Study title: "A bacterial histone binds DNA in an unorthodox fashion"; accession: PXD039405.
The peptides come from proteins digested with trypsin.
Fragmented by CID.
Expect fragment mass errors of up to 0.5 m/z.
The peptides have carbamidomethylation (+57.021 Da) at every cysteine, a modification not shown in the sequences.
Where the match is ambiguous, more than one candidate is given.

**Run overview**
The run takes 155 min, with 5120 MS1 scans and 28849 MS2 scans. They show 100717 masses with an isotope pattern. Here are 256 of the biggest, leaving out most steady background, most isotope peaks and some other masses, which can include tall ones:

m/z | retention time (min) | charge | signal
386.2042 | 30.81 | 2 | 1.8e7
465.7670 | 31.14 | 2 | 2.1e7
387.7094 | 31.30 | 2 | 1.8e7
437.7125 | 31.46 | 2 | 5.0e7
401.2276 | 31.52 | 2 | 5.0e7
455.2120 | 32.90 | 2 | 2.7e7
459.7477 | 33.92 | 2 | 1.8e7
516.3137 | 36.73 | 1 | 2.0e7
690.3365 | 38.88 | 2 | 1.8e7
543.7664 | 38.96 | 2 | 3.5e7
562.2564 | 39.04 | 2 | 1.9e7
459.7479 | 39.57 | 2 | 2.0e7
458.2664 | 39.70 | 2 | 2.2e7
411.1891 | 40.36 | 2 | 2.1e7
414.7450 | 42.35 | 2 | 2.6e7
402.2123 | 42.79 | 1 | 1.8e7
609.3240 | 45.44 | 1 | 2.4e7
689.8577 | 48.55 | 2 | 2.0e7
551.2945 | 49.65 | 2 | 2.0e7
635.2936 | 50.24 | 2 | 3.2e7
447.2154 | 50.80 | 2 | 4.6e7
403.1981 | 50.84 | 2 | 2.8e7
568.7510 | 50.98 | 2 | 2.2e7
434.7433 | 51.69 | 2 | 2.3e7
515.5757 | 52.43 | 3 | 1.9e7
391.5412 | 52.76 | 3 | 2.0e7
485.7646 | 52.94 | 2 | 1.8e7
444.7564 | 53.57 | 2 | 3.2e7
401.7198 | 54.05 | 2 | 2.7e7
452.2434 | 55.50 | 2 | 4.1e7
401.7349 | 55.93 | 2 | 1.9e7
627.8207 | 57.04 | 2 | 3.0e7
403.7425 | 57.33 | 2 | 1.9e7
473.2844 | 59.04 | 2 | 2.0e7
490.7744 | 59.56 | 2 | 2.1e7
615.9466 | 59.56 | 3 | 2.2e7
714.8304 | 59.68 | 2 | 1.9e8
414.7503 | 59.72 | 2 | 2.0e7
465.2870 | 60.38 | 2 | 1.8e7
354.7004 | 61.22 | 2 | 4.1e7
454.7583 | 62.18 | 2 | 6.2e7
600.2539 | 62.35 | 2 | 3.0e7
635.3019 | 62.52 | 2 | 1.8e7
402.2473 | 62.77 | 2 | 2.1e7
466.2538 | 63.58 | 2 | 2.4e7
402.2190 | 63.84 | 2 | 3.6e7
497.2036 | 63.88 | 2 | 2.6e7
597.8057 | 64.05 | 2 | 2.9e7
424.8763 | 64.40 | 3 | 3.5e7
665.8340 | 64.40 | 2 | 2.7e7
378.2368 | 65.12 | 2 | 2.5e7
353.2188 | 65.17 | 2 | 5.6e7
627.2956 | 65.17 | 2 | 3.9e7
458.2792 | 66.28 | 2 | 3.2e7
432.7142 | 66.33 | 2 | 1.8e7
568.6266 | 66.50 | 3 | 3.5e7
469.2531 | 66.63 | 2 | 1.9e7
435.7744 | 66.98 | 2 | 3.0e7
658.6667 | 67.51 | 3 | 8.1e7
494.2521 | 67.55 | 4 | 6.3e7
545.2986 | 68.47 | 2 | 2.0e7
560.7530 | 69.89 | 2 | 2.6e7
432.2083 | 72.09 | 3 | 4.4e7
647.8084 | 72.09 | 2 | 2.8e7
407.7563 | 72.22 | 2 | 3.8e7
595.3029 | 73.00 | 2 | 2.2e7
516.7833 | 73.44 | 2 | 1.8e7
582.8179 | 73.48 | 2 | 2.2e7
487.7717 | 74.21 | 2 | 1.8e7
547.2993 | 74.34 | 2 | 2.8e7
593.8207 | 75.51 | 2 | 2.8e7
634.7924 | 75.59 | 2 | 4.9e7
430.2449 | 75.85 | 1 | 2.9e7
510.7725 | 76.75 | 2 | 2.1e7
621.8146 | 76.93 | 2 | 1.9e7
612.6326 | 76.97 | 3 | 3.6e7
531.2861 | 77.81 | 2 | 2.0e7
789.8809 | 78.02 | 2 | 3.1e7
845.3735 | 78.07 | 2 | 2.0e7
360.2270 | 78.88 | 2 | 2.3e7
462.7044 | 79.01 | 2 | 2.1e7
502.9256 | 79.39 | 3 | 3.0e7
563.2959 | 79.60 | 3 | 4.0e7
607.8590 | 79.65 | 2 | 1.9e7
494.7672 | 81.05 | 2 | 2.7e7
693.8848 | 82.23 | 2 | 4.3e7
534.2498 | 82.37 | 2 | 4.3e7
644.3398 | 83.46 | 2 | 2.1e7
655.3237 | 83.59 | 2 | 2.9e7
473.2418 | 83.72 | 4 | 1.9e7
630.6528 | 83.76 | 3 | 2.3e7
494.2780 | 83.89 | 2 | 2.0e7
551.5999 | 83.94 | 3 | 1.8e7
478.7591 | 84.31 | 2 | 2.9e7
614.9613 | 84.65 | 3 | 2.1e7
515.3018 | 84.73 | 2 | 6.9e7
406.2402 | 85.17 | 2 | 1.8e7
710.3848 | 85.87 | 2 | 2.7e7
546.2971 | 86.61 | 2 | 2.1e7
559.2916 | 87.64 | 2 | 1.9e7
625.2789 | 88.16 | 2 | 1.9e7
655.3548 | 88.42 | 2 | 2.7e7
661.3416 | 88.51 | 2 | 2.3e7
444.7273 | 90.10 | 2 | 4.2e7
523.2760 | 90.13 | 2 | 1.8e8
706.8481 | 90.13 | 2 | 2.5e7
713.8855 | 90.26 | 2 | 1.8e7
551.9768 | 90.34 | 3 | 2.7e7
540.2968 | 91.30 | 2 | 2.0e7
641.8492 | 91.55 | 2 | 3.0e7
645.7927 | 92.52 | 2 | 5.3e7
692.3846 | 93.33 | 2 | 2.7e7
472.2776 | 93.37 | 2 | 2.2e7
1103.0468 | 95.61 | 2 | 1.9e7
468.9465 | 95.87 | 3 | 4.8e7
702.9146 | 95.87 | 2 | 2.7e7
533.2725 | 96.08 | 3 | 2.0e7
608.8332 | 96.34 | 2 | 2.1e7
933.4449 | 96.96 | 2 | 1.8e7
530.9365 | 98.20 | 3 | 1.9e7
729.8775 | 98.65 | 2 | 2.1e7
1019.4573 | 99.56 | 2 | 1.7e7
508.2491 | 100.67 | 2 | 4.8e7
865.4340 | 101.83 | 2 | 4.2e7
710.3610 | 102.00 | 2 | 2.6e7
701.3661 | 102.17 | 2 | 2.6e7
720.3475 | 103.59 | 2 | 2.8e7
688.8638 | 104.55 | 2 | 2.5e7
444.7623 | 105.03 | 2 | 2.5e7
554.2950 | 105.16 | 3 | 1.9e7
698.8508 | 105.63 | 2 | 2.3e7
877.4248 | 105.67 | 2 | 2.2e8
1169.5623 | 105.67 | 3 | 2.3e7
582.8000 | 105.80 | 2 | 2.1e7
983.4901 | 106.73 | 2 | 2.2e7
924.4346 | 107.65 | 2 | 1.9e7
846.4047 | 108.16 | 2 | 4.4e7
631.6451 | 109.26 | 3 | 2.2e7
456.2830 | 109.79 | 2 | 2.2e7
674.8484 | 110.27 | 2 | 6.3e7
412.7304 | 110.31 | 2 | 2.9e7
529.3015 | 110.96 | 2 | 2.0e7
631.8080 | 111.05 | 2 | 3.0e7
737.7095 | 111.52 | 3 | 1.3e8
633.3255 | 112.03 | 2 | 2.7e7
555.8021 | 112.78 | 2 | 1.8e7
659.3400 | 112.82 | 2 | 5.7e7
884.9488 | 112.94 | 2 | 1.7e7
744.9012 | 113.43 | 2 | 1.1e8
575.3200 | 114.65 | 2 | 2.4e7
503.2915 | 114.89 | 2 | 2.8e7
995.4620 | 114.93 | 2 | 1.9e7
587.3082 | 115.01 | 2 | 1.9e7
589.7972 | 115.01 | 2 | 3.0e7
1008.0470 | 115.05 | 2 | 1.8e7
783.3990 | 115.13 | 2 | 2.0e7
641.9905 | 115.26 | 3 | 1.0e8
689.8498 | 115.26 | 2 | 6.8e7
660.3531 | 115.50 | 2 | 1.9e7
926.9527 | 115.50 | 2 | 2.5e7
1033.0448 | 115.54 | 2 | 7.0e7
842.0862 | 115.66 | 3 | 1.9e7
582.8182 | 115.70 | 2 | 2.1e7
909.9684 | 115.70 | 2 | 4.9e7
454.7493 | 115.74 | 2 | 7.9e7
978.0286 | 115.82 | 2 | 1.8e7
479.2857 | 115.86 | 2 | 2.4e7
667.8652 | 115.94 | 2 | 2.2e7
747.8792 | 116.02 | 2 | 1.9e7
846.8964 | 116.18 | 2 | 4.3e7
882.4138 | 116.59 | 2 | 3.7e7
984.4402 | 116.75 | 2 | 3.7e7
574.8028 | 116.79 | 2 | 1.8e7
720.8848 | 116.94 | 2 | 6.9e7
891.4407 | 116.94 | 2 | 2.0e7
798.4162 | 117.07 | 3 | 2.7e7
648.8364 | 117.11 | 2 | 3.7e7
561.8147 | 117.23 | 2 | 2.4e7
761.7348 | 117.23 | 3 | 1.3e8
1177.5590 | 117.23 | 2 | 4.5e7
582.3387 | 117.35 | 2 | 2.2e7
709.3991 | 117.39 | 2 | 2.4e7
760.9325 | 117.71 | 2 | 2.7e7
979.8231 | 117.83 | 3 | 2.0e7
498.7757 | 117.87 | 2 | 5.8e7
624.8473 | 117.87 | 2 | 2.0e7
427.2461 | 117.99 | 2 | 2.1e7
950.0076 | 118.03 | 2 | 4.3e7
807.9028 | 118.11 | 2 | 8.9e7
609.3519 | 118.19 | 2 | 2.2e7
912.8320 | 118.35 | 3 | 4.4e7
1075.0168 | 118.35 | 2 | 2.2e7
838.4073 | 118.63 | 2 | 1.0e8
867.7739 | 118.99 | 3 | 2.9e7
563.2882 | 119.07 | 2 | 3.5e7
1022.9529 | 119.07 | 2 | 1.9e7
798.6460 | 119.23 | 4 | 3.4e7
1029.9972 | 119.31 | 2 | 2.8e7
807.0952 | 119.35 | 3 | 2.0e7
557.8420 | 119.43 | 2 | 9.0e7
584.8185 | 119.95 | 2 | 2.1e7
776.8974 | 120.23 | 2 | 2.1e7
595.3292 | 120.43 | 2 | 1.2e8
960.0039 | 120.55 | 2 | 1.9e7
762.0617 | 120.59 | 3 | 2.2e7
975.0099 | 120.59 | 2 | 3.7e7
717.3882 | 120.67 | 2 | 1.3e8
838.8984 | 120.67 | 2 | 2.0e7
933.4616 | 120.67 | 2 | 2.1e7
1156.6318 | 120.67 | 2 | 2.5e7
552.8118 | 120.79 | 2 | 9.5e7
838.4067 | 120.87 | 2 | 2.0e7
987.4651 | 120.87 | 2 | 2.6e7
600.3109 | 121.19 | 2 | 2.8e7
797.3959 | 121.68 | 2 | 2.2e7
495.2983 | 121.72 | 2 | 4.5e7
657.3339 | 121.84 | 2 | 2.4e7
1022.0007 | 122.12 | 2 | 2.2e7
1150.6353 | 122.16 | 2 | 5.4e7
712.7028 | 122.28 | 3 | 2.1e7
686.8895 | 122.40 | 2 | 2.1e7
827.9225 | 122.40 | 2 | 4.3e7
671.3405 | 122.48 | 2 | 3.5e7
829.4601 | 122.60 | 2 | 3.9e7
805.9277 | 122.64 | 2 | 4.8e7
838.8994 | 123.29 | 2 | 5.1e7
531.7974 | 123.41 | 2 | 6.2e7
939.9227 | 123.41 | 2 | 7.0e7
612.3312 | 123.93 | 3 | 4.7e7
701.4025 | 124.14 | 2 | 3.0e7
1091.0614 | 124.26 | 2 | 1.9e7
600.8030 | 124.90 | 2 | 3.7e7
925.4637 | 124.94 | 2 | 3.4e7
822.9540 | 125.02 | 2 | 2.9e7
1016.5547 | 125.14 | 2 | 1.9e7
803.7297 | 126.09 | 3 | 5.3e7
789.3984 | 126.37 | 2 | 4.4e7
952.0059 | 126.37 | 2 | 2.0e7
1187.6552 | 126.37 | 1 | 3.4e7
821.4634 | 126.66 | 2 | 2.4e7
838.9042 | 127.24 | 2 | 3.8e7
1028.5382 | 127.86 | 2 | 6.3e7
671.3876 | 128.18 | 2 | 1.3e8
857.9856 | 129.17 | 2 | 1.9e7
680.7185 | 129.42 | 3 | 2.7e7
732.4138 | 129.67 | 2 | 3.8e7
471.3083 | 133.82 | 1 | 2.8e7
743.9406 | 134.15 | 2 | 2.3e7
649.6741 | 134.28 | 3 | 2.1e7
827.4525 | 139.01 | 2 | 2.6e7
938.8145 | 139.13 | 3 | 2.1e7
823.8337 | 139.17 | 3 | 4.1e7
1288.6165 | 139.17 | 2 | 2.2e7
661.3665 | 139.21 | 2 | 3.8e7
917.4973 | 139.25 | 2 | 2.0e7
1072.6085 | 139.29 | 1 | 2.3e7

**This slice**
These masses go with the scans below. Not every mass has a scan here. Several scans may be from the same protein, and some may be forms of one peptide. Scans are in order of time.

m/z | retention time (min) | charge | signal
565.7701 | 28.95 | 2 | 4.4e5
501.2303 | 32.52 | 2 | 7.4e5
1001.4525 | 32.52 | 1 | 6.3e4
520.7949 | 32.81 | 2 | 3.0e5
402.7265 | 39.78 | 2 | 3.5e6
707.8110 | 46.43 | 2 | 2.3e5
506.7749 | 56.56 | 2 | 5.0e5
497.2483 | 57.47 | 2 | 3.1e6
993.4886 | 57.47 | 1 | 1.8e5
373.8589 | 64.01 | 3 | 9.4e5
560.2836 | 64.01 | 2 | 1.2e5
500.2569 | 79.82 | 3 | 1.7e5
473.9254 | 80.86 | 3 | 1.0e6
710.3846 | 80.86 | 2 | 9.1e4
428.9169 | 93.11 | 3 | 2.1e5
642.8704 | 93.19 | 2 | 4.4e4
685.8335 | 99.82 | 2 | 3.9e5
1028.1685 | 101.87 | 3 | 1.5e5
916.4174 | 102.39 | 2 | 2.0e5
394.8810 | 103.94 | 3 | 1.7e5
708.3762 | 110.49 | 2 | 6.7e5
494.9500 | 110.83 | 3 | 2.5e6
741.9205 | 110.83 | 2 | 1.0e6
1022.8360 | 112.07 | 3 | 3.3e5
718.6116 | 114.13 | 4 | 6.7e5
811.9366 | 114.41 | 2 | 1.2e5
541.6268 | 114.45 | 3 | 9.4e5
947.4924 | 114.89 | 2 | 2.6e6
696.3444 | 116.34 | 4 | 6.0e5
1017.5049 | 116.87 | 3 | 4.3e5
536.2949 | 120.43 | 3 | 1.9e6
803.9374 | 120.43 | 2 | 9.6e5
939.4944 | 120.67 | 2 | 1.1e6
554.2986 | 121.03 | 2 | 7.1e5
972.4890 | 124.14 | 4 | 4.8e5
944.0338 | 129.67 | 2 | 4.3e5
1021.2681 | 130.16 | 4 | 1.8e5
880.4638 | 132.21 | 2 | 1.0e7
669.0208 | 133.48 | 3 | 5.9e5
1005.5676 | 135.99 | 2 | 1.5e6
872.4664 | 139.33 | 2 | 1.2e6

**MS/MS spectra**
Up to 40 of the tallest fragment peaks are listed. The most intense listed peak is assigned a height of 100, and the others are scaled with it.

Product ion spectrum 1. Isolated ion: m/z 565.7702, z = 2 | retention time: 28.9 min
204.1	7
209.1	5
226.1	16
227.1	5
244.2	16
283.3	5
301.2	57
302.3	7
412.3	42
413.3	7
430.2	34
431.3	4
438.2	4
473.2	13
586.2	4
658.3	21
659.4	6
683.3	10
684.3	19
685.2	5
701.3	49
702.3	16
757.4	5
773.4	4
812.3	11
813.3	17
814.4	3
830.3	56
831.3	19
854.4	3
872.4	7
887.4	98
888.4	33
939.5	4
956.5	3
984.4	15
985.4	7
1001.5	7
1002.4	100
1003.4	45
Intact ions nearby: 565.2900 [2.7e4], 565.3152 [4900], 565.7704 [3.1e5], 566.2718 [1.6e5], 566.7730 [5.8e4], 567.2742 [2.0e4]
Likeliest peptide: KN[Deamidated]GGDIDEPGK
Confidence in the match: 55%
Peak identities: 204.1 (y2), 301.2 (y3), 430.2 (y4), 658.3 (y6), 773.4 (y7), 830.3 (y8), 887.4 (y9), 1002.4 (y10), 244.2 (b2), 473.2 (b5), 586.2 (b6), 701.3 (b7), 984.4 (b10), 412.3 (y4-H2O), 226.1 (b2-H2O), 683.3 (b7-H2O), 684.3 (b7-NH3), 813.3 (b8-NH3), 956.5 (a10), 812.3 (b8-H2O or y8-H2O), 413.3 (y4-H2O isotope), 431.3 (y4 isotope), 659.4 (y6 isotope), 685.2 (b7-NH3 isotope), 702.3 (b7 isotope), 814.4 (b8-NH3 isotope), 831.3 (y8 isotope), 888.4 (y9 isotope), 1003.4 (y10 isotope)

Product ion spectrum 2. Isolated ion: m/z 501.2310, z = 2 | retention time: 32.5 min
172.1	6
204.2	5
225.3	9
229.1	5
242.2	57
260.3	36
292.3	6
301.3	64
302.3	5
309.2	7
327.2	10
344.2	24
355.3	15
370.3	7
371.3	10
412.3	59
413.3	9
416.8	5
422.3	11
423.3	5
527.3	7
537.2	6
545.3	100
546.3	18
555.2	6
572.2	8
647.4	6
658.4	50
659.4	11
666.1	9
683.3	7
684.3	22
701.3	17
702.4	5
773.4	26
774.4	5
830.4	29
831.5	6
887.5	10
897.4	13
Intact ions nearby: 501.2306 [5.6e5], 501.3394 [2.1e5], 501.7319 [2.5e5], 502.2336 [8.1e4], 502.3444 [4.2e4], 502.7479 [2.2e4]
Likeliest peptide: NGGDIDEPGK
Confidence in the match: 99%
Peak identities: 204.2 (y2), 301.3 (y3), 545.3 (y5), 658.4 (y6), 773.4 (y7), 830.4 (y8), 887.5 (y9), 172.1 (b2), 229.1 (b3), 344.2 (b4), 572.2 (b6), 701.3 (b7), 412.3 (y4-H2O), 527.3 (y5-H2O), 327.2 (b4-NH3), 555.2 (b6-NH3), 683.3 (b7-H2O), 684.3 (b7-NH3), 413.3 (y4-H2O isotope), 546.3 (y5 isotope), 659.4 (y6 isotope), 702.4 (b7 isotope), 774.4 (y7 isotope), 831.5 (y8 isotope)

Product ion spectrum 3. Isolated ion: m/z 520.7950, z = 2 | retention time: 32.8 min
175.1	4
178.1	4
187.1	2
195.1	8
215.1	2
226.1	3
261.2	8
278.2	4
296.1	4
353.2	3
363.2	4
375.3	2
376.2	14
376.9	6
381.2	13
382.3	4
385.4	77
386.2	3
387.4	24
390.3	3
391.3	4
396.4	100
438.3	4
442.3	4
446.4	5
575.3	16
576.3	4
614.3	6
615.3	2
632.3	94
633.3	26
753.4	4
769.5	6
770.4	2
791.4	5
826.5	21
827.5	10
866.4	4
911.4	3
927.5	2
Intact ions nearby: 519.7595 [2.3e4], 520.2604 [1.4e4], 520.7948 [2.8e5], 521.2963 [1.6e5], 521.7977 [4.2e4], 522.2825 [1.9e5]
Likeliest peptide: ITGHGTSVIR
Confidence in the match: 99%
Peak identities: 175.1 (y1), 387.4 (y3), 575.3 (y5), 632.3 (y6), 769.5 (y7), 385.4 (y7++), 826.5 (y8), 927.5 (y9), 215.1 (b2), 753.4 (b8), 866.4 (b9), 614.3 (y6-H2O), 376.2 (y7-H2O++), 391.3 (b4-H2O), 187.1 (a2), 381.2 (a4), 438.3 (a5), 576.3 (y5 isotope), 633.3 (y6 isotope), 770.4 (y7 isotope), 827.5 (y8 isotope)

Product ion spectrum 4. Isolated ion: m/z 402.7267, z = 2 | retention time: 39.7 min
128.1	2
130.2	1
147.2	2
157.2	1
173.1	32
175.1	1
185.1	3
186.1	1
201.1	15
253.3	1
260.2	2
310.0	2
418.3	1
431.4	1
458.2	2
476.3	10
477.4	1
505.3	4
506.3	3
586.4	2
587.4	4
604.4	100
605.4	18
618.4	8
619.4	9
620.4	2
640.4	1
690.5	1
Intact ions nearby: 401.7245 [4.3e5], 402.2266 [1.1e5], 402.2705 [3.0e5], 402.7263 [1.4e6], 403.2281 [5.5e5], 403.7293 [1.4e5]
Likeliest peptide: SIQESIK
Confidence in the match: 99%
Peak identities: 147.2 (y1), 260.2 (y2), 476.3 (y4), 604.4 (y5), 201.1 (b2), 586.4 (y5-H2O), 587.4 (y5-NH3), 640.4 (b6-H2O), 173.1 (a2), 477.4 (y4 isotope), 605.4 (y5 isotope)

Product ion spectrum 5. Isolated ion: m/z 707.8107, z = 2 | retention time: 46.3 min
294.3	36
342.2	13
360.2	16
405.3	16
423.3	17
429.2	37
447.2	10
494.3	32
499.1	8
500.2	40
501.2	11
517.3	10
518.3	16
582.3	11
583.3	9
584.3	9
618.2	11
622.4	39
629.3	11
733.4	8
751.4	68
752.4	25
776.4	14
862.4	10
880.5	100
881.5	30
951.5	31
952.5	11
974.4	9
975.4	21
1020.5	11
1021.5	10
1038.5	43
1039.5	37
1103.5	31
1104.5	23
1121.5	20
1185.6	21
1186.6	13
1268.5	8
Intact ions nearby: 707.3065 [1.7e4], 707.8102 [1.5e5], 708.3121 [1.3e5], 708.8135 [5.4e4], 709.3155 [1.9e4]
Likeliest peptide: QTM[Oxidation]SAEEQAEFK
Confidence in the match: 99%
Peak identities: 294.3 (y2), 423.3 (y3), 494.3 (y4), 622.4 (y5), 751.4 (y6), 880.5 (y7), 951.5 (y8), 1038.5 (y9), 1185.6 (y10), 1121.5 (b10), 1268.5 (b11), 405.3 (y3-H2O), 733.4 (y6-H2O), 862.4 (y7-H2O), 1020.5 (y9-H2O), 360.2 (b3-NH3), 447.2 (b4-NH3), 517.3 (b5-H2O), 518.3 (b5-NH3), 776.4 (b7-NH3), 974.4 (b9-H2O), 975.4 (b9-NH3), 1103.5 (b10-H2O), 752.4 (y6 isotope), 881.5 (y7 isotope), 952.5 (y8 isotope), 1186.6 (y10 isotope)

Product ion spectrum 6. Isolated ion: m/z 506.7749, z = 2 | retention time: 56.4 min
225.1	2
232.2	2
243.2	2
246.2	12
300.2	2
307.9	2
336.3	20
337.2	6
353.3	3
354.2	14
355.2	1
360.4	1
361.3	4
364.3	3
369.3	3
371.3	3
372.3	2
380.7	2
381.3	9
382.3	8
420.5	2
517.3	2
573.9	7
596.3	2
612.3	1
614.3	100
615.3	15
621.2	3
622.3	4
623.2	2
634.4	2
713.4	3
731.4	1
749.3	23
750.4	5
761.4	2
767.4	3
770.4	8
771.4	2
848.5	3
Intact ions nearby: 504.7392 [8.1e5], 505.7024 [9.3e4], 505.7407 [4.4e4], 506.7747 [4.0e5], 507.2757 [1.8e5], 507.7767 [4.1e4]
Likeliest peptide: QNGVPGVDVK
Confidence in the match: 99%
Peak identities: 246.2 (y2), 361.3 (y3), 517.3 (y5), 614.3 (y6), 713.4 (y7), 770.4 (y8), 767.4 (b8), 596.3 (y6-H2O), 381.3 (b4-H2O), 634.4 (b7-H2O), 749.3 (b8-H2O), 848.5 (b9-H2O), 371.3 (a4), 615.3 (y6 isotope), 771.4 (y8 isotope)

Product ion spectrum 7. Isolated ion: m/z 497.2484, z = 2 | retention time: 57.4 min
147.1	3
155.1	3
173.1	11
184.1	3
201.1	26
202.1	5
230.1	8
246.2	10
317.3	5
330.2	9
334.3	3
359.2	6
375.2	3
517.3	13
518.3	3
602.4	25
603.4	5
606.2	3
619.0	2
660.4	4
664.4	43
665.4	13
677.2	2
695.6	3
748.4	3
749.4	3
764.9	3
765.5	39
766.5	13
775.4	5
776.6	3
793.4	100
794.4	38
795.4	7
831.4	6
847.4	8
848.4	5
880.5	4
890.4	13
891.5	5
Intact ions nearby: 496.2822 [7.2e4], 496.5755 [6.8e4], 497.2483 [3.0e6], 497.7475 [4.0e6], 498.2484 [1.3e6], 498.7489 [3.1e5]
Likeliest peptide: AEEFEAAVK
Confidence in the match: 99%
Peak identities: 147.1 (y1), 246.2 (y2), 317.3 (y3), 517.3 (y5), 664.4 (y6), 793.4 (y7), 201.1 (b2), 330.2 (b3), 606.2 (b5), 677.2 (b6), 748.4 (b7), 847.4 (b8), 775.4 (y7-H2O), 184.1 (b2-NH3), 173.1 (a2), 518.3 (y5 isotope), 665.4 (y6 isotope), 776.6 (y7-H2O isotope), 794.4 (y7 isotope), 848.4 (b8 isotope)

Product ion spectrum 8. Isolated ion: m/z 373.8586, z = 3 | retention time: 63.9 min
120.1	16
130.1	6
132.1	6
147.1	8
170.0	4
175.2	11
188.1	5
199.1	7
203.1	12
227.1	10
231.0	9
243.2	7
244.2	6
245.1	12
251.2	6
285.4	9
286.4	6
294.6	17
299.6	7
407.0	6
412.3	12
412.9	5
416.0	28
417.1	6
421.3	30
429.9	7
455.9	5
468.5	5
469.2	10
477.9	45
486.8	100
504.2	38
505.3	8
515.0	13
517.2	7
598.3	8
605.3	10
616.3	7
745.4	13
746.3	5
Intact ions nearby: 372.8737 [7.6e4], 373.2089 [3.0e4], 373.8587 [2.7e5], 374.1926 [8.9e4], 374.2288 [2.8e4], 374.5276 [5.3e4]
Likeliest peptide: FMHVTELSR
Confidence in the match: 99%
Peak identities: 175.2 (y1), 188.1 (y3++), 504.2 (y4), 605.3 (y5), 421.3 (y7++), 486.8 (y8++), 416.0 (b3), 616.3 (b5), 745.4 (b6), 429.9 (b7++), 245.1 (y2-NH3), 412.3 (y7-H2O++), 477.9 (y8-H2O++), 598.3 (b5-H2O), 120.1 (immonium F), 417.1 (b3 isotope), 505.3 (y4 isotope), 746.3 (b6 isotope)

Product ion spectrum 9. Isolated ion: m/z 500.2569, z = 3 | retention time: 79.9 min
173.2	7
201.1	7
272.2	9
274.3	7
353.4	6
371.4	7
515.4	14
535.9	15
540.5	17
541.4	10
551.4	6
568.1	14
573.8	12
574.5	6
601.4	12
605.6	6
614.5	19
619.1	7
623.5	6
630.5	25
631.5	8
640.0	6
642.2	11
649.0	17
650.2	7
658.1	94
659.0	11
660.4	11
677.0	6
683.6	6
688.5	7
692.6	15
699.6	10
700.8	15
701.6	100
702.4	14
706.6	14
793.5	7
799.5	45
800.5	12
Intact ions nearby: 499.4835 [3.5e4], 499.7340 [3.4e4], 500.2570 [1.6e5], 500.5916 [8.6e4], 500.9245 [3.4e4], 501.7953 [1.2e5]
Likeliest peptide: PSSFEASYDLVRK
Confidence in the match: 99%
Peak identities: 515.4 (y4), 630.5 (y5), 793.5 (y6), 614.5 (y10++), 658.1 (y11++), 701.6 (y12++), 272.2 (b3), 677.0 (b12++), 649.0 (y11-H2O++), 692.6 (y12-H2O++), 540.5 (b10-H2O++), 631.5 (y5 isotope)

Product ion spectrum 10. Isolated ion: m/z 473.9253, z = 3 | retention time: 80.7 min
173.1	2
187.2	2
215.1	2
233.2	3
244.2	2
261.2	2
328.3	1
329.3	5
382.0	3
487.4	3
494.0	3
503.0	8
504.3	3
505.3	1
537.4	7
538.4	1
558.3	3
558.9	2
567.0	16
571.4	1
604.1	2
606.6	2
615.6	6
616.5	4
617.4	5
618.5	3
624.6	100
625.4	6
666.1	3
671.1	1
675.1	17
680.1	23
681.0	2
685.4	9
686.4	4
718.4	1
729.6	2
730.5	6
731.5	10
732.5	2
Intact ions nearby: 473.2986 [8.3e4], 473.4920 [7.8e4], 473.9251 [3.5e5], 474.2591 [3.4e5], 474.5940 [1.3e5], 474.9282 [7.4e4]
Likeliest peptide: ATDQEIFQAIRK
Confidence in the match: 99%
Peak identities: 487.4 (y4), 382.0 (y6++), 567.0 (y9++), 624.6 (y10++), 675.1 (y11++), 173.1 (b2)

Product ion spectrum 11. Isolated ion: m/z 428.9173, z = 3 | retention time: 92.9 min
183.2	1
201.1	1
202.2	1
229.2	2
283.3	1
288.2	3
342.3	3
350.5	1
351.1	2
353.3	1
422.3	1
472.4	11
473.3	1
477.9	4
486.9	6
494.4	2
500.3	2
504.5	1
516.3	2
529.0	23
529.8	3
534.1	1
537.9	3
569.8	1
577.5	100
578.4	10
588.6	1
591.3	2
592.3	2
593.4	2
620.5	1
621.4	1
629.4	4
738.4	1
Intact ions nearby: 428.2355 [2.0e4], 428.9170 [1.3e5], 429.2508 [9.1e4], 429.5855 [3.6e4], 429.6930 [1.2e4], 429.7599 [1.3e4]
Likeliest peptide: MPLIEVIRGEK
Confidence in the match: 95%
Peak identities: 351.1 (y6++), 472.4 (y8++), 529.0 (y9++), 577.5 (y10++), 229.2 (b2)

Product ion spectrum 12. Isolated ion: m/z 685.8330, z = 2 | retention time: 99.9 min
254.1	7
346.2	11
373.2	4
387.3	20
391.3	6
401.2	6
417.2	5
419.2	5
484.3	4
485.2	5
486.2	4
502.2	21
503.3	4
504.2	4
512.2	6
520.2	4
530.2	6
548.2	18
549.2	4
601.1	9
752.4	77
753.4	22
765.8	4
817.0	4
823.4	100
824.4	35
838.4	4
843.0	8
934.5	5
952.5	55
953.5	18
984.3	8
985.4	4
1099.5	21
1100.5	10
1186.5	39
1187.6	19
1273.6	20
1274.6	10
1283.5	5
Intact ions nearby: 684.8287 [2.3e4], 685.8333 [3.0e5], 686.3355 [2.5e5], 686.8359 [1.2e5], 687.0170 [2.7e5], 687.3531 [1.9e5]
Likeliest peptide: PSSFEASYDLVR
Confidence in the match: 99%
Peak identities: 387.3 (y3), 502.2 (y4), 752.4 (y6), 823.4 (y7), 952.5 (y8), 1099.5 (y9), 1186.5 (y10), 1273.6 (y11), 419.2 (b4), 548.2 (b5), 984.3 (b9), 484.3 (y4-H2O), 485.2 (y4-NH3), 934.5 (y8-H2O), 254.1 (b3-H2O), 401.2 (b4-H2O), 530.2 (b5-H2O), 601.1 (b6-H2O), 391.3 (a4), 520.2 (a5), 503.3 (y4 isotope), 549.2 (b5 isotope), 753.4 (y6 isotope), 824.4 (y7 isotope), 953.5 (y8 isotope), 985.4 (b9 isotope), 1100.5 (y9 isotope), 1187.6 (y10 isotope), 1274.6 (y11 isotope)

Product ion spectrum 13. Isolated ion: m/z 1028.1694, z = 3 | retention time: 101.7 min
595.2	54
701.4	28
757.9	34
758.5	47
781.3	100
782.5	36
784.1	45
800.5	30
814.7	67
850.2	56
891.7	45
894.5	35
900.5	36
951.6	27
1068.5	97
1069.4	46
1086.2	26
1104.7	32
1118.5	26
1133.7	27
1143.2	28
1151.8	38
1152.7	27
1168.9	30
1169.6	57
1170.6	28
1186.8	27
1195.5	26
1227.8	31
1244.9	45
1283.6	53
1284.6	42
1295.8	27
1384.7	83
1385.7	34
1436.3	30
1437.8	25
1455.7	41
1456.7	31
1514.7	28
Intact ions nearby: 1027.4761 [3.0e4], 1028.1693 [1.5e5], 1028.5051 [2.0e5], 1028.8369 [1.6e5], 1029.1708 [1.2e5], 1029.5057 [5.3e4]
Likeliest peptide: VIGECAGQM[Oxidation]RPDAIIATNTSSLSVTEMSK
Confidence in the match: 90%
Peak identities: 595.2 (y5), 781.3 (y7), 894.5 (y8), 1068.5 (y10), 1169.6 (y11), 1283.6 (y12), 1384.7 (y13), 1455.7 (y14), 1118.5 (b10), 701.4 (b13++), 1514.7 (b14), 757.9 (b14++), 814.7 (b15++), 850.2 (b16++), 900.5 (b17++), 1151.8 (b22++), 1195.5 (b23++), 1244.9 (b24++), 1086.2 (b21-H2O++), 782.5 (y7 isotope), 1069.4 (y10 isotope), 1170.6 (y11 isotope), 1284.6 (y12 isotope), 1385.7 (y13 isotope), 1456.7 (y14 isotope)

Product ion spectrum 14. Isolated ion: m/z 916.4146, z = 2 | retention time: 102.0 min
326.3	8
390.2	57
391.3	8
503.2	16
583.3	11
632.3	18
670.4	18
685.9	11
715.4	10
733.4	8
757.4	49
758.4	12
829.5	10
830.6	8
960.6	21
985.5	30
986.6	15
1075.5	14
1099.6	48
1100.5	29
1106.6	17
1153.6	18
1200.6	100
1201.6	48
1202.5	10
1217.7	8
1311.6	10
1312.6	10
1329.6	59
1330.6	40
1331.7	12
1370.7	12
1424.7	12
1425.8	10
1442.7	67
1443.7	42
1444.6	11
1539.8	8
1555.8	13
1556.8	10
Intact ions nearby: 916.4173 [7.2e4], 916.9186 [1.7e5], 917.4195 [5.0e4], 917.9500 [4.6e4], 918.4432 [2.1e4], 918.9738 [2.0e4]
Likeliest peptide: M[Oxidation]EILETNIDSSSSDFK
Confidence in the match: 99%
Peak identities: 583.3 (y5), 670.4 (y6), 757.4 (y7), 985.5 (y9), 1099.6 (y10), 1200.6 (y11), 1329.6 (y12), 1442.7 (y13), 1555.8 (y14), 390.2 (b3), 503.2 (b4), 632.3 (b5), 733.4 (b6), 960.6 (b8), 1075.5 (b9), 1311.6 (y12-H2O), 1424.7 (y13-H2O), 715.4 (b6-H2O), 829.5 (b7-H2O), 391.3 (b3 isotope), 758.4 (y7 isotope), 986.6 (y9 isotope), 1100.5 (y10 isotope), 1201.6 (y11 isotope), 1330.6 (y12 isotope), 1425.8 (y13-H2O isotope), 1443.7 (y13 isotope), 1556.8 (y14 isotope)

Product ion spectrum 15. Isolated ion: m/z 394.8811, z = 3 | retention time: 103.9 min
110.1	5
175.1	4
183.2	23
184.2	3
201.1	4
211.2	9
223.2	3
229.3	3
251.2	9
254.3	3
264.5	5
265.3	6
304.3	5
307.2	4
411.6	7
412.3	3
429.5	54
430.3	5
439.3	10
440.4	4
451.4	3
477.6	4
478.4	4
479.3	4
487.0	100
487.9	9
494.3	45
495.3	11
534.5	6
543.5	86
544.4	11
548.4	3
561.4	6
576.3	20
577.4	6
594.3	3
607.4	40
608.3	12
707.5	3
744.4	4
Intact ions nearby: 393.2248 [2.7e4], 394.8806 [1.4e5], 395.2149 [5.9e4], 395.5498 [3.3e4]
Likeliest peptide: PIDLHLDGFR
Confidence in the match: 99%
Peak identities: 175.1 (y1), 494.3 (y4), 607.4 (y5), 744.4 (y6), 429.5 (y7++), 487.0 (y8++), 543.5 (y9++), 211.2 (b2), 439.3 (b4), 576.3 (b5), 183.2 (a2), 110.1 (immonium H), 440.4 (b4 isotope), 495.3 (y4 isotope), 577.4 (b5 isotope), 608.3 (y5 isotope)

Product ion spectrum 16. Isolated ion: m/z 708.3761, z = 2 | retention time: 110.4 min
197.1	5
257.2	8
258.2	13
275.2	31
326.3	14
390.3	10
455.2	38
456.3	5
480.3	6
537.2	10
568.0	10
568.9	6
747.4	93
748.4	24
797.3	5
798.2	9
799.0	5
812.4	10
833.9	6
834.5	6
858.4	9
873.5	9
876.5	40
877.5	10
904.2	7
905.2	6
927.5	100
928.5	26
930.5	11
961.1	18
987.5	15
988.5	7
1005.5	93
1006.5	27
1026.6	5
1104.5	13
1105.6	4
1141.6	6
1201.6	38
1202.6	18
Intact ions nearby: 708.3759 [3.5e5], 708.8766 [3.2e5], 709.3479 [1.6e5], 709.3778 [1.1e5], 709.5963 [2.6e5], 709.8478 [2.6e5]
Likeliest peptide: TLPVEEPLFDQK
Confidence in the match: 99%
Peak identities: 275.2 (y2), 390.3 (y3), 537.2 (y4), 747.4 (y6), 876.5 (y7), 1005.5 (y8), 1104.5 (y9), 1201.6 (y10), 1026.6 (b9), 1141.6 (b10), 257.2 (y2-H2O), 258.2 (y2-NH3), 858.4 (y7-H2O), 987.5 (y8-H2O), 197.1 (b2-H2O), 877.5 (y7 isotope), 1006.5 (y8 isotope), 1105.6 (y9 isotope), 1202.6 (y10 isotope)

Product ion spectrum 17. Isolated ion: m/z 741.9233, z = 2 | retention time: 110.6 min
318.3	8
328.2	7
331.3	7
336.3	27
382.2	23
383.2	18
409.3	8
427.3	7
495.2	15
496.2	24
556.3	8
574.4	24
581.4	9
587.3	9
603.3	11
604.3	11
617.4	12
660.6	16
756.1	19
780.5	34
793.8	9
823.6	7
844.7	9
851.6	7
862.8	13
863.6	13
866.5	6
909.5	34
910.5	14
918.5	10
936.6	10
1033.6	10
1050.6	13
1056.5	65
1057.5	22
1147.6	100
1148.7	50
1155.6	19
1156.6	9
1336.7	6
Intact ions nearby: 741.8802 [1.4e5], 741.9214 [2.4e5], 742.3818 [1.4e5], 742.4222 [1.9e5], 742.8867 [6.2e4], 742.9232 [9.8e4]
Likeliest peptide: VVHPNLLESFSLK
Confidence in the match: 99%
Peak identities: 581.4 (y5), 823.6 (y7), 936.6 (y8), 1050.6 (y9), 1147.6 (y10), 574.4 (y10++), 336.3 (b3), 660.6 (b6), 1336.7 (b12), 1033.6 (y9-NH3), 318.3 (b3-H2O), 1148.7 (y10 isotope)

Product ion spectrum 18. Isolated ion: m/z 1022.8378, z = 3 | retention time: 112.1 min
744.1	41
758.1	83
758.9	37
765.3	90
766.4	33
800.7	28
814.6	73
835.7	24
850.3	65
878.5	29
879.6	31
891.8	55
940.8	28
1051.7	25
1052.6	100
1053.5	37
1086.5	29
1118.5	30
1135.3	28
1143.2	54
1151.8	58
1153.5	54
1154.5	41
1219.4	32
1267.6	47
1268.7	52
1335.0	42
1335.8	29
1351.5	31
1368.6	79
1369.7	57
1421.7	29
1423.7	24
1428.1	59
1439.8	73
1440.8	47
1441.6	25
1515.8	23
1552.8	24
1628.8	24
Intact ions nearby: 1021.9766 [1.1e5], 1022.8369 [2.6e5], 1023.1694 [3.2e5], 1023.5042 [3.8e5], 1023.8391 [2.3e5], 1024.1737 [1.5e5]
Likeliest peptide: VIGECAGQM[Oxidation]RPDAIIATNTSSLSVTEMAK
Confidence in the match: 99%
Peak identities: 765.3 (y7), 878.5 (y8), 1052.6 (y10), 1153.5 (y11), 1267.6 (y12), 1368.6 (y13), 1439.8 (y14), 1552.8 (y15), 1219.4 (y23++), 1335.0 (y25++), 1428.1 (y27++), 1118.5 (b10), 758.1 (b14++), 814.6 (b15++), 850.3 (b16++), 1051.7 (b20++), 1151.8 (b22++), 1421.7 (y14-H2O), 1086.5 (b21-NH3++ or b21-H2O++), 766.4 (y7 isotope), 1053.5 (y10 isotope), 1154.5 (y11 isotope), 1369.7 (y13 isotope), 1440.8 (y14 isotope)

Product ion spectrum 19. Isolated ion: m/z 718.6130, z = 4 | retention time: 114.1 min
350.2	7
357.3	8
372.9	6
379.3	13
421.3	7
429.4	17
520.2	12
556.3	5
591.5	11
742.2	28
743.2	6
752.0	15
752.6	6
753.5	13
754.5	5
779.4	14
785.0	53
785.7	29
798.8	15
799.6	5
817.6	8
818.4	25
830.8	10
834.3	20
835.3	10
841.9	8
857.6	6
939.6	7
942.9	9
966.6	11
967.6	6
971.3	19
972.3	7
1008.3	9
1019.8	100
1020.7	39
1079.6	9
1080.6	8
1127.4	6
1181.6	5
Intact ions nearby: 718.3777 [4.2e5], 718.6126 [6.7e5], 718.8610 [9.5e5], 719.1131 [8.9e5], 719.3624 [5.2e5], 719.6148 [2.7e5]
Likeliest peptide: YGEAVVSQPGGCAIGSRPIDLHLDGFR
Confidence in the match: 99%
Peak identities: 379.3 (y3), 372.9 (y6++), 857.6 (y7), 429.4 (y7++), 742.2 (y13++), 798.8 (y14++), 556.3 (y15+++), 942.9 (y17++), 1019.8 (y19++), 1127.4 (y21++), 752.0 (y21+++), 785.0 (y22+++), 350.2 (b3), 421.3 (b4), 520.2 (b5), 834.3 (b8), 1008.3 (b20++), 971.3 (y18++ or b10-NH3), 835.3 (b8 isotope)

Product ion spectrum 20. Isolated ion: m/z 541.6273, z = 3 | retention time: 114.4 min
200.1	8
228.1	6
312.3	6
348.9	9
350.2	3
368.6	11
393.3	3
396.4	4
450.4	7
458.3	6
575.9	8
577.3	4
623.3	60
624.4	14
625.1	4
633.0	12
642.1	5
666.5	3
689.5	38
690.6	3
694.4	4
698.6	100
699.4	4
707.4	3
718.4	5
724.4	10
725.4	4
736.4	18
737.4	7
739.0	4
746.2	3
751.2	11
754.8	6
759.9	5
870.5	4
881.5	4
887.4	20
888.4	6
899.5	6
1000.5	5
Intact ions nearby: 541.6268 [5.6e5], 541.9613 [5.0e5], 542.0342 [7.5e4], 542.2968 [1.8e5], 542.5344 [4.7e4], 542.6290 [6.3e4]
Likeliest peptide: NLIHVFYLTEM[Oxidation]VK
Confidence in the match: 99%
Peak identities: 393.3 (y3), 623.3 (y5), 312.3 (y5++), 736.4 (y6), 368.6 (y6++), 899.5 (y7), 698.6 (y11++), 577.3 (b5), 724.4 (b6), 887.4 (b7), 1000.5 (b8), 689.5 (b11++), 739.0 (b12++), 718.4 (y6-H2O), 881.5 (y7-H2O), 633.0 (y10-H2O++), 707.4 (b6-NH3), 200.1 (a2), 624.4 (y5 isotope), 725.4 (b6 isotope), 737.4 (y6 isotope), 888.4 (b7 isotope)

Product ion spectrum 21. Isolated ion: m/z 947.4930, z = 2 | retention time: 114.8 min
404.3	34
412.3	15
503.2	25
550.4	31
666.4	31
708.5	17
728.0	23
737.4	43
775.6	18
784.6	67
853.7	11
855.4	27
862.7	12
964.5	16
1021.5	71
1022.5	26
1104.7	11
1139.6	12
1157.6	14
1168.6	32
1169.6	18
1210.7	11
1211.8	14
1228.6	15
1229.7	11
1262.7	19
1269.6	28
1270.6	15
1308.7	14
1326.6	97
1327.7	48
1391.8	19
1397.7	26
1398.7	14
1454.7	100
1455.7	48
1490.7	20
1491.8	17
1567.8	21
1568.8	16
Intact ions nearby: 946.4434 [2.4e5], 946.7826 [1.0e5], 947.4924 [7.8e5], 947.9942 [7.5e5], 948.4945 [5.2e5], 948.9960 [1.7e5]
Likeliest peptide: GLGVLGAGTM[Oxidation]GGGIAYVAADK
Confidence in the match: 99%
Peak identities: 404.3 (y4), 503.2 (y5), 666.4 (y6), 737.4 (y7), 964.5 (y10), 1021.5 (y11), 1168.6 (y12), 1269.6 (y13), 1326.6 (y14), 1397.7 (y15), 1454.7 (y16), 728.0 (y16++), 1567.8 (y17), 784.6 (y17++), 862.7 (y19++), 1157.6 (b14), 1228.6 (b15), 1391.8 (b16), 1490.7 (b17), 1308.7 (y14-H2O), 775.6 (y17-H2O++), 550.4 (b7-H2O), 708.5 (b9-H2O), 855.4 (b10-H2O), 1139.6 (b14-H2O), 1210.7 (b15-H2O), 412.3 (a5), 1022.5 (y11 isotope), 1169.6 (y12 isotope), 1229.7 (b15 isotope), 1270.6 (y13 isotope), 1327.7 (y14 isotope), 1398.7 (y15 isotope), 1455.7 (y16 isotope), 1491.8 (b17 isotope), 1568.8 (y17 isotope)

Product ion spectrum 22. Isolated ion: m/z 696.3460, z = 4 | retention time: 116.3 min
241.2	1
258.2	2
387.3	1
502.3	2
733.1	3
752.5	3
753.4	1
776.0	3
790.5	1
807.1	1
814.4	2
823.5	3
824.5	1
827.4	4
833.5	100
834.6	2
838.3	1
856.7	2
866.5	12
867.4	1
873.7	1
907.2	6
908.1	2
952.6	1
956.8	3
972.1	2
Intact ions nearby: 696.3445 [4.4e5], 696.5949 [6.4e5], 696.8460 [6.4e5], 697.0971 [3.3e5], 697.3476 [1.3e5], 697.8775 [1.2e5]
Likeliest peptide: WVGDEFHVTVNKPSSFEASYDLVR
Confidence in the match: 99%
Peak identities: 752.5 (y6), 823.5 (y7), 956.8 (y17++), 733.1 (y19+++), 776.0 (y20+++), 814.4 (y21+++), 866.5 (y23+++), 833.5 (y22+++ or b15-H2O++), 753.4 (y6 isotope), 824.5 (y7 isotope)

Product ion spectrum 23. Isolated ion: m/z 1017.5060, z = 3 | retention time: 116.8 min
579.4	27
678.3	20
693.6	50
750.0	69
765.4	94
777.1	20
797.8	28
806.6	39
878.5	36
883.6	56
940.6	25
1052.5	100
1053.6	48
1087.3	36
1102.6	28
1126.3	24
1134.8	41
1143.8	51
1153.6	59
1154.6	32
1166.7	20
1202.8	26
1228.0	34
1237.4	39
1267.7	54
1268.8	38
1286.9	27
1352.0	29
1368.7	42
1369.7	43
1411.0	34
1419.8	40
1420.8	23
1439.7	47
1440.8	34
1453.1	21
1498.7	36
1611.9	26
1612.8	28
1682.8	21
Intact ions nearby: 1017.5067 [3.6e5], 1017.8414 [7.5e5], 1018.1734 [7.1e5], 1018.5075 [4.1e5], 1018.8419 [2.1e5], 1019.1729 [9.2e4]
Against scan 18, the neutral mass is about 16.00 Da lighter. Shared peaks include that scan's y7, y8, y10, y11, y12, y13 and y14. Shifted by that mass, divided by the ion's charge: that scan's b10 to 1102.6, b14++ to 750.0, b15++ to 806.6, b22++ to 1143.8, y27++ to 1419.8.
Likeliest peptide: VIGECAGQMRPDAIIATNTSSLSVTEMAK
Confidence in the match: 99%
Peak identities: 579.4 (y5), 678.3 (y6), 765.4 (y7), 878.5 (y8), 1052.5 (y10), 1153.6 (y11), 1267.7 (y12), 1368.7 (y13), 1439.7 (y14), 777.1 (y15++), 1419.8 (y27++), 1102.6 (b10), 693.6 (b13++), 1498.7 (b14), 750.0 (b14++), 1611.9 (b15), 806.6 (b15++), 1682.8 (b16), 1087.3 (b21++), 1143.8 (b22++), 1286.9 (b25++), 1352.0 (b26++), 1453.1 (b28++), 883.6 (b17-H2O++), 940.6 (b18-H2O++), 797.8 (b15-H2O++ or b15-NH3++), 1053.6 (y10 isotope), 1154.6 (y11 isotope), 1268.8 (y12 isotope), 1369.7 (y13 isotope), 1440.8 (y14 isotope), 1612.8 (b15 isotope)

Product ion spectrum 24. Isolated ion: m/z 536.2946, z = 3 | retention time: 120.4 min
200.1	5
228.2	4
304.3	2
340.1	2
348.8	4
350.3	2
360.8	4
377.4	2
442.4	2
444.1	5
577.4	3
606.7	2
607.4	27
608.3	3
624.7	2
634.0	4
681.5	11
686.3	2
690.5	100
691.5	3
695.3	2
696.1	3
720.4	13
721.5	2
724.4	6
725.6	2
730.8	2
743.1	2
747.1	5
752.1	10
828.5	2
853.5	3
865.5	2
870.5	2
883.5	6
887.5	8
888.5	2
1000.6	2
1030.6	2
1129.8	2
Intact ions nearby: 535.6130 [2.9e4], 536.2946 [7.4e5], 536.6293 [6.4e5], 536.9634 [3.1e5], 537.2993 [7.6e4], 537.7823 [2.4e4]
Compared with scan 20, this peptide measures about 16.00 Da lighter. Recurring here: scan 20's b5, b6, b7 and b8. Shifted by that mass, divided by the ion's charge: that scan's y5 to 607.4, y5++ to 304.3, y6 to 720.4, y6++ to 360.8, y7 to 883.5.
Likeliest peptide: NLIHVFYLTEMVK
Confidence in the match: 99%
Peak identities: 607.4 (y5), 304.3 (y5++), 720.4 (y6), 360.8 (y6++), 883.5 (y7), 1030.6 (y8), 634.0 (y10++), 690.5 (y11++), 747.1 (y12++), 577.4 (b5), 724.4 (b6), 887.5 (b7), 444.1 (b7++), 1000.6 (b8), 870.5 (b7-NH3), 200.1 (a2), 681.5 (b11++ or y11-H2O++), 608.3 (y5 isotope), 721.5 (y6 isotope), 725.6 (b6 isotope), 888.5 (b7 isotope)

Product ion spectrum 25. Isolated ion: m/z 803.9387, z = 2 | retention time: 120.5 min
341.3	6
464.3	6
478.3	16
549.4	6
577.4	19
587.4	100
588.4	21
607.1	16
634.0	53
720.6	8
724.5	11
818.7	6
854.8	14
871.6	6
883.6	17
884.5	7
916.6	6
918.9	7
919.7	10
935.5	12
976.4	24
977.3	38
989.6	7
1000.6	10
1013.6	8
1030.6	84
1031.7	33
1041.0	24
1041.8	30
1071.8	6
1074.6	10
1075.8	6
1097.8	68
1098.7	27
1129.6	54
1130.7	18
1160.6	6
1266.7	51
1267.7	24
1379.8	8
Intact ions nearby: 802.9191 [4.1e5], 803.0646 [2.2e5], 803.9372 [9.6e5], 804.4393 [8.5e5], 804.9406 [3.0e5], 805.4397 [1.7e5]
The same neutral mass as scan 24, at another charge and at about the same time. Recurring here: scan 24's b5, b6, b8, y6, y7, y8 and y10++.
Likeliest peptide: NLIHVFYLTEMVK
Confidence in the match: 99%
Peak identities: 720.6 (y6), 883.6 (y7), 1030.6 (y8), 1129.6 (y9), 1266.7 (y10), 634.0 (y10++), 1379.8 (y11), 341.3 (b3), 478.3 (b4), 577.4 (b5), 724.5 (b6), 1000.6 (b8), 1013.6 (y8-NH3), 549.4 (a5), 884.5 (y7 isotope), 1031.7 (y8 isotope), 1130.7 (y9 isotope), 1267.7 (y10 isotope)

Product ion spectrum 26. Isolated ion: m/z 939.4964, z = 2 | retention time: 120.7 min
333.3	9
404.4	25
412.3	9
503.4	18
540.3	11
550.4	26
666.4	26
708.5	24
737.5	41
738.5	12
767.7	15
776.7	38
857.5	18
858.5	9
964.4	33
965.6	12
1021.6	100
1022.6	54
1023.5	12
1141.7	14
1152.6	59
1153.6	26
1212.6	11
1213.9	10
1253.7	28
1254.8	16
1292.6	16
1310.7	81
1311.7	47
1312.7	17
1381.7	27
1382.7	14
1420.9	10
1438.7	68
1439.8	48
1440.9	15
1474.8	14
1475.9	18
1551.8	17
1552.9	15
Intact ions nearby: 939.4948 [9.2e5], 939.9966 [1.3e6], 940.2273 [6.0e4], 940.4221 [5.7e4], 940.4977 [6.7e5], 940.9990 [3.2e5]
Against scan 21, the neutral mass is about 15.99 Da lighter. The peaks in common include scan 21's y4, y5, y6, y7, y10 and y11. Shifted by that mass: scan 21's b14 to 1141.7, b15 to 1212.6, b17 to 1474.8, y12 to 1152.6, y13 to 1253.7.
Likeliest peptide: GLGVLGAGTMGGGIAYVAADK
Confidence in the match: 99%
Peak identities: 333.3 (y3), 404.4 (y4), 503.4 (y5), 666.4 (y6), 737.5 (y7), 964.4 (y10), 1021.6 (y11), 1152.6 (y12), 1253.7 (y13), 1310.7 (y14), 1381.7 (y15), 1438.7 (y16), 1551.8 (y17), 776.7 (y17++), 857.5 (b10), 1141.7 (b14), 1212.6 (b15), 1474.8 (b17), 1292.6 (y14-H2O), 550.4 (b7-H2O), 708.5 (b9-H2O), 412.3 (a5), 540.3 (a7), 738.5 (y7 isotope), 858.5 (b10 isotope), 965.6 (y10 isotope), 1022.6 (y11 isotope), 1153.6 (y12 isotope), 1254.8 (y13 isotope), 1311.7 (y14 isotope), 1382.7 (y15 isotope), 1439.8 (y16 isotope), 1552.9 (y17 isotope)

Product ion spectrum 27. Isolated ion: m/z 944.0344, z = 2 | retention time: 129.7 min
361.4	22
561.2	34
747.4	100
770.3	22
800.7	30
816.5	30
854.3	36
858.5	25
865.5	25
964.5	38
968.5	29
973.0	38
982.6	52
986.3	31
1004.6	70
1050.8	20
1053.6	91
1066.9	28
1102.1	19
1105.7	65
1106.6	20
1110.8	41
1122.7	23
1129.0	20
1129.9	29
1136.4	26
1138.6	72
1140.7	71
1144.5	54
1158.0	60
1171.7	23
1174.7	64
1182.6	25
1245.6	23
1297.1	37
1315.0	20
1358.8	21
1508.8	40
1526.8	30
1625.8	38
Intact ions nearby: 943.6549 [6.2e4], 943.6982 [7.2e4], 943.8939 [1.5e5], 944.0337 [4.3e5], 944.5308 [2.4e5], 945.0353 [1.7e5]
Likeliest peptide: ASASLVLAGLVASGETVVSR
Confidence in the match: 99%
Peak identities: 361.4 (y3), 561.2 (y5), 747.4 (y7), 1004.6 (y10), 1174.7 (y12), 1245.6 (y13), 1358.8 (y14), 770.3 (b9), 982.6 (b11), 1053.6 (b12), 1140.7 (b13), 1526.8 (b17), 1625.8 (b18), 865.5 (b10-H2O), 964.5 (b11-H2O), 1122.7 (b13-H2O), 1508.8 (b17-H2O)

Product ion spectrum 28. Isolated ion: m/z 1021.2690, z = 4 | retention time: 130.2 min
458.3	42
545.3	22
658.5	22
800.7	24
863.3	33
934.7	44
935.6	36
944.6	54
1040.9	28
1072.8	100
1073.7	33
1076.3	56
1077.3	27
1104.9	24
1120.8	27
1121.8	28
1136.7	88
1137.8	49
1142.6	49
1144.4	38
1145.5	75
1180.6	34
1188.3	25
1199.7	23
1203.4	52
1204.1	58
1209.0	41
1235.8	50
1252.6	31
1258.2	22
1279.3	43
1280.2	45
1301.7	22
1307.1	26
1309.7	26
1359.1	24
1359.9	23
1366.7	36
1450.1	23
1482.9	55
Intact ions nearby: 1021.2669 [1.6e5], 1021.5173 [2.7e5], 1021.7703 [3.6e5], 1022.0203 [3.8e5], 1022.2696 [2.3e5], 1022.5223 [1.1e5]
Likeliest peptide: RGEM[Oxidation]IMELFELTAEQHLVQPTFVMDHPVEISPLTK
Confidence in the match: 45%
Could also be: RGEMIM[Oxidation]ELFELTAEQHLVQPTFVMDHPVEISPLTK [40%]
Localization is not certain.
Peak identities, assuming the first: 458.3 (y4), 545.3 (y5), 658.5 (y6), 1120.8 (y10), 1366.7 (y12), 1076.3 (y19++), 1144.4 (y20++), 944.6 (y25+++), 863.3 (b7), 1252.6 (b10), 1072.8 (b18++), 1136.7 (b19++), 1142.6 (b29+++), 1279.3 (b33+++), 1199.7 (y21-H2O++), 1209.0 (y21++ or b31+++), 1235.8 (b21++ or y11), 1359.1 (y24++ or b23++)

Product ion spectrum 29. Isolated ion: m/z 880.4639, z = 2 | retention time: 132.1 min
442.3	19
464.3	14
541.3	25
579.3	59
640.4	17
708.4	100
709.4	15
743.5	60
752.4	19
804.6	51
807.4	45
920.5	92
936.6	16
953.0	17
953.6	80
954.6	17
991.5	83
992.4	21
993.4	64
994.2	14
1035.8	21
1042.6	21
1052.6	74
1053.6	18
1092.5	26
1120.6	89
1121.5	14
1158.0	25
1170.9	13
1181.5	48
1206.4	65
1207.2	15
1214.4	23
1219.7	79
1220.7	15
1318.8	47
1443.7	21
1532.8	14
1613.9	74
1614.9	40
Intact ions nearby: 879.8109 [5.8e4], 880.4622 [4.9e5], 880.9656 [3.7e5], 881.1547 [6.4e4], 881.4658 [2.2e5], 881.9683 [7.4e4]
Likeliest peptide: NLDVVVEAIVEDM[Oxidation]GIK
Confidence in the match: 99%
Peak identities: 464.3 (y4), 579.3 (y5), 708.4 (y6), 807.4 (y7), 920.5 (y8), 991.5 (y9), 1120.6 (y10), 1219.7 (y11), 1318.8 (y12), 1532.8 (y14), 442.3 (b4), 541.3 (b5), 640.4 (b6), 953.6 (b9), 1052.6 (b10), 1443.7 (b13), 1613.9 (b15), 752.4 (b7-NH3), 936.6 (b9-NH3), 709.4 (y6 isotope), 954.6 (b9 isotope), 992.4 (y9 isotope), 1053.6 (b10 isotope), 1121.5 (y10 isotope), 1220.7 (y11 isotope), 1614.9 (b15 isotope)

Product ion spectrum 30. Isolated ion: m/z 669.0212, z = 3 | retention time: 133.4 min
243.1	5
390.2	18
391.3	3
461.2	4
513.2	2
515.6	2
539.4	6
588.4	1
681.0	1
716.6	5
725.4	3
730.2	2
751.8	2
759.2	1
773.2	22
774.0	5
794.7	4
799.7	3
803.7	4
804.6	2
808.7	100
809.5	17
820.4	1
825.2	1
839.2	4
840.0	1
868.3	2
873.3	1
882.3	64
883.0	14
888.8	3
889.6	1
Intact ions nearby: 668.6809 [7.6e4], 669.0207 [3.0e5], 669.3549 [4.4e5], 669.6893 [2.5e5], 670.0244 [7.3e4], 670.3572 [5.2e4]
Likeliest peptide: IEM[Oxidation]APLM[Oxidation]DKLGESGRLGR
Confidence in the match: 60%
Peak identities: 773.2 (y14++), 808.7 (y15++), 539.4 (y15+++), 882.3 (y16++), 243.1 (b2), 390.2 (b3), 461.2 (b4), 391.3 (b3 isotope)

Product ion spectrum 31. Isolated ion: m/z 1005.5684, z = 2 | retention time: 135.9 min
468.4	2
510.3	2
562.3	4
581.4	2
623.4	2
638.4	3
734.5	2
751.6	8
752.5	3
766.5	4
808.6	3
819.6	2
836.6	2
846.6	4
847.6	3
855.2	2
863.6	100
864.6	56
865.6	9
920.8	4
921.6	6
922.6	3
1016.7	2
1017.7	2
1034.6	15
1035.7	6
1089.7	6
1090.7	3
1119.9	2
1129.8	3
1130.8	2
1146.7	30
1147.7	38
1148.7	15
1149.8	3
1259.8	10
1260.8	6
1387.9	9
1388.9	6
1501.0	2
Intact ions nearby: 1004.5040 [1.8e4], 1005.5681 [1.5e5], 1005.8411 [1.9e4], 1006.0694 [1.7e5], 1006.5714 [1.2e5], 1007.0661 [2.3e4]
Likeliest peptide: IGLPEIQLGILPGFGGCIR
Confidence in the match: 99%
Peak identities: 562.3 (y5), 766.5 (y7), 863.6 (y8), 1089.7 (y10), 1146.7 (y11), 1259.8 (y12), 1387.9 (y13), 1501.0 (y14), 920.8 (y17++), 510.3 (b5), 623.4 (b6), 751.6 (b7), 921.6 (b9), 1034.6 (b10), 1147.7 (b11), 734.5 (b7-NH3), 846.6 (b8-H2O), 1016.7 (b10-H2O), 1017.7 (b10-NH3), 1129.8 (b11-H2O), 836.6 (a8), 752.5 (b7 isotope), 922.6 (b9 isotope), 1035.7 (b10 isotope), 1090.7 (y10 isotope), 1148.7 (b11 isotope), 1260.8 (y12 isotope), 1388.9 (y13 isotope)

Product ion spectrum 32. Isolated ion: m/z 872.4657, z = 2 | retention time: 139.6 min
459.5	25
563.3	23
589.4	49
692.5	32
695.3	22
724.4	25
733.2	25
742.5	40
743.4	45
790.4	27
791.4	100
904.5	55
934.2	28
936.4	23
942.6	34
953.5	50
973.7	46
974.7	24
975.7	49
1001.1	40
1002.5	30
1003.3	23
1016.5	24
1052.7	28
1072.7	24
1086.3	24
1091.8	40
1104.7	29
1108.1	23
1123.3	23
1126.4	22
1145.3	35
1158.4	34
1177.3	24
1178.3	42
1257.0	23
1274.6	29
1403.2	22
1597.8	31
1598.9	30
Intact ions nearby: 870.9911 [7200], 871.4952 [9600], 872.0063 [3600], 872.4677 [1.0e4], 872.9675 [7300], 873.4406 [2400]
Compared with scan 29, this peptide measures about 16.00 Da lighter. Shared peaks include scan 29's b9 and b10. Shifted by that mass: that scan's b15 to 1597.8, y5 to 563.3, y6 to 692.5, y7 to 791.4, y8 to 904.5.
Likeliest peptide: NLDVVVEAIVEDMGIK
Confidence in the match: 90%
Peak identities: 563.3 (y5), 692.5 (y6), 791.4 (y7), 904.5 (y8), 975.7 (y9), 1104.7 (y10), 953.5 (b9), 1052.7 (b10), 1597.8 (b15), 1598.9 (b15 isotope)

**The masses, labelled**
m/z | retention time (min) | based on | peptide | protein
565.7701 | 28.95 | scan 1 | KN[Deamidated]GGDIDEPGK (uncertain) | lysS, if the peptide is right
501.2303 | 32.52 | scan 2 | NGGDIDEPGK | lysS
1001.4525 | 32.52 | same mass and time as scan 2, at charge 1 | NGGDIDEPGK | lysS
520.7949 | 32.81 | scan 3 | ITGHGTSVIR | murA
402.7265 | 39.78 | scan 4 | SIQESIK | enoyl-CoA hydratase (Q6MM12)
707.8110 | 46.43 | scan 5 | QTM[Oxidation]SAEEQAEFK | mccB
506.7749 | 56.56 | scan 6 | QNGVPGVDVK | enoyl-CoA hydratase (Q6MM12)
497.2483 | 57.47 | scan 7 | AEEFEAAVK | enoyl-CoA hydratase (Q6MM12)
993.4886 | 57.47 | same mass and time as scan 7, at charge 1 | AEEFEAAVK | enoyl-CoA hydratase (Q6MM12)
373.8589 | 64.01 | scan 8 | FMHVTELSR | murA
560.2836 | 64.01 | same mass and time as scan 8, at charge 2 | FMHVTELSR | murA
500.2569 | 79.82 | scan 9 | PSSFEASYDLVRK | murA
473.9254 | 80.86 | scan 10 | ATDQEIFQAIRK | lysS
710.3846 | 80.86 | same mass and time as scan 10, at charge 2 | ATDQEIFQAIRK | lysS
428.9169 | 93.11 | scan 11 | MPLIEVIRGEK | enoyl-CoA hydratase (Q6MM12)
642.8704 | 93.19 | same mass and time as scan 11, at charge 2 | MPLIEVIRGEK | enoyl-CoA hydratase (Q6MM12)
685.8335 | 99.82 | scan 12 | PSSFEASYDLVR | murA
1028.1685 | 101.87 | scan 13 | VIGECAGQM[Oxidation]RPDAIIATNTSSLSVTEMSK | a variant or close relative of enoyl-CoA hydratase (Q6MM12)
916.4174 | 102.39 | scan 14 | M[Oxidation]EILETNIDSSSSDFK | mccB
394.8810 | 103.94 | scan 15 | PIDLHLDGFR | murA
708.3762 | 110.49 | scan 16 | TLPVEEPLFDQK | mccB
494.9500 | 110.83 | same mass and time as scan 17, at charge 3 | VVHPNLLESFSLK | enoyl-CoA hydratase (Q6MM12)
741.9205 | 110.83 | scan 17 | VVHPNLLESFSLK | enoyl-CoA hydratase (Q6MM12)
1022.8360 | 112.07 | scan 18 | VIGECAGQM[Oxidation]RPDAIIATNTSSLSVTEMAK | enoyl-CoA hydratase (Q6MM12)
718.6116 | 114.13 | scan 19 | YGEAVVSQPGGCAIGSRPIDLHLDGFR | murA
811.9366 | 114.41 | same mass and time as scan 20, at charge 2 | NLIHVFYLTEM[Oxidation]VK | enoyl-CoA hydratase (Q6MM12)
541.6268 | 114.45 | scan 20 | NLIHVFYLTEM[Oxidation]VK | enoyl-CoA hydratase (Q6MM12)
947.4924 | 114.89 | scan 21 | GLGVLGAGTM[Oxidation]GGGIAYVAADK | enoyl-CoA hydratase (Q6MM12)
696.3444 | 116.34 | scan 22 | WVGDEFHVTVNKPSSFEASYDLVR | murA
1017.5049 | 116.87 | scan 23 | VIGECAGQMRPDAIIATNTSSLSVTEMAK | enoyl-CoA hydratase (Q6MM12)
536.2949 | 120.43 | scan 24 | NLIHVFYLTEMVK | enoyl-CoA hydratase (Q6MM12)
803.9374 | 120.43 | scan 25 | NLIHVFYLTEMVK | enoyl-CoA hydratase (Q6MM12)
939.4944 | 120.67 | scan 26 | GLGVLGAGTMGGGIAYVAADK | enoyl-CoA hydratase (Q6MM12)
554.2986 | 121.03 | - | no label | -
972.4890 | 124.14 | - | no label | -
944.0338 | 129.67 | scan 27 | ASASLVLAGLVASGETVVSR | murA
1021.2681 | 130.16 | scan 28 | RGEM[Oxidation]IMELFELTAEQHLVQPTFVMDHPVEISPLTK (site uncertain) | lysS
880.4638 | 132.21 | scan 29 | NLDVVVEAIVEDM[Oxidation]GIK | enoyl-CoA hydratase (Q6MM12)
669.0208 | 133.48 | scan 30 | IEM[Oxidation]APLM[Oxidation]DKLGESGRLGR (uncertain) | a variant or close relative of enoyl-CoA hydratase (Q6MM12), if the peptide is right
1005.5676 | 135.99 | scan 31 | IGLPEIQLGILPGFGGCIR | enoyl-CoA hydratase (Q6MM12)
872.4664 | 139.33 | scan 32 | NLDVVVEAIVEDMGIK | enoyl-CoA hydratase (Q6MM12)

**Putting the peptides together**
- Scans 2, 10 and 28: 3 peptides of Lysine--tRNA ligase (lysS, Q6MKP9). These scans cover residues 346-402 of its 504 residues. Scan 1 may belong here too.
- Scans 3, 8, 9, 12, 15, 19, 22 and 27: 8 peptides of UDP-N-acetylglucosamine 1-carboxyvinyltransferase (murA, Q6MRK7). These scans cover residues 63-87, 102-128, 202-211, 328-336 and 369-388 of its 414 residues.
- Scans 4, 6, 7, 11, 13, 17, 18, 20, 21, 23, 24, 25, 26, 29, 31 and 32: 11 peptides of enoyl-CoA hydratase (Bd1836, Q6MM12) or of its close relatives. Scan 30 may belong here too.
- Scans 5, 14 and 16: 3 peptides of 3-methylcrotonoyl-CoA carboxylase beta subunit (mccB, Q6MHG5). These scans cover residues 1-16, 276-287 and 467-478 of its 535 residues.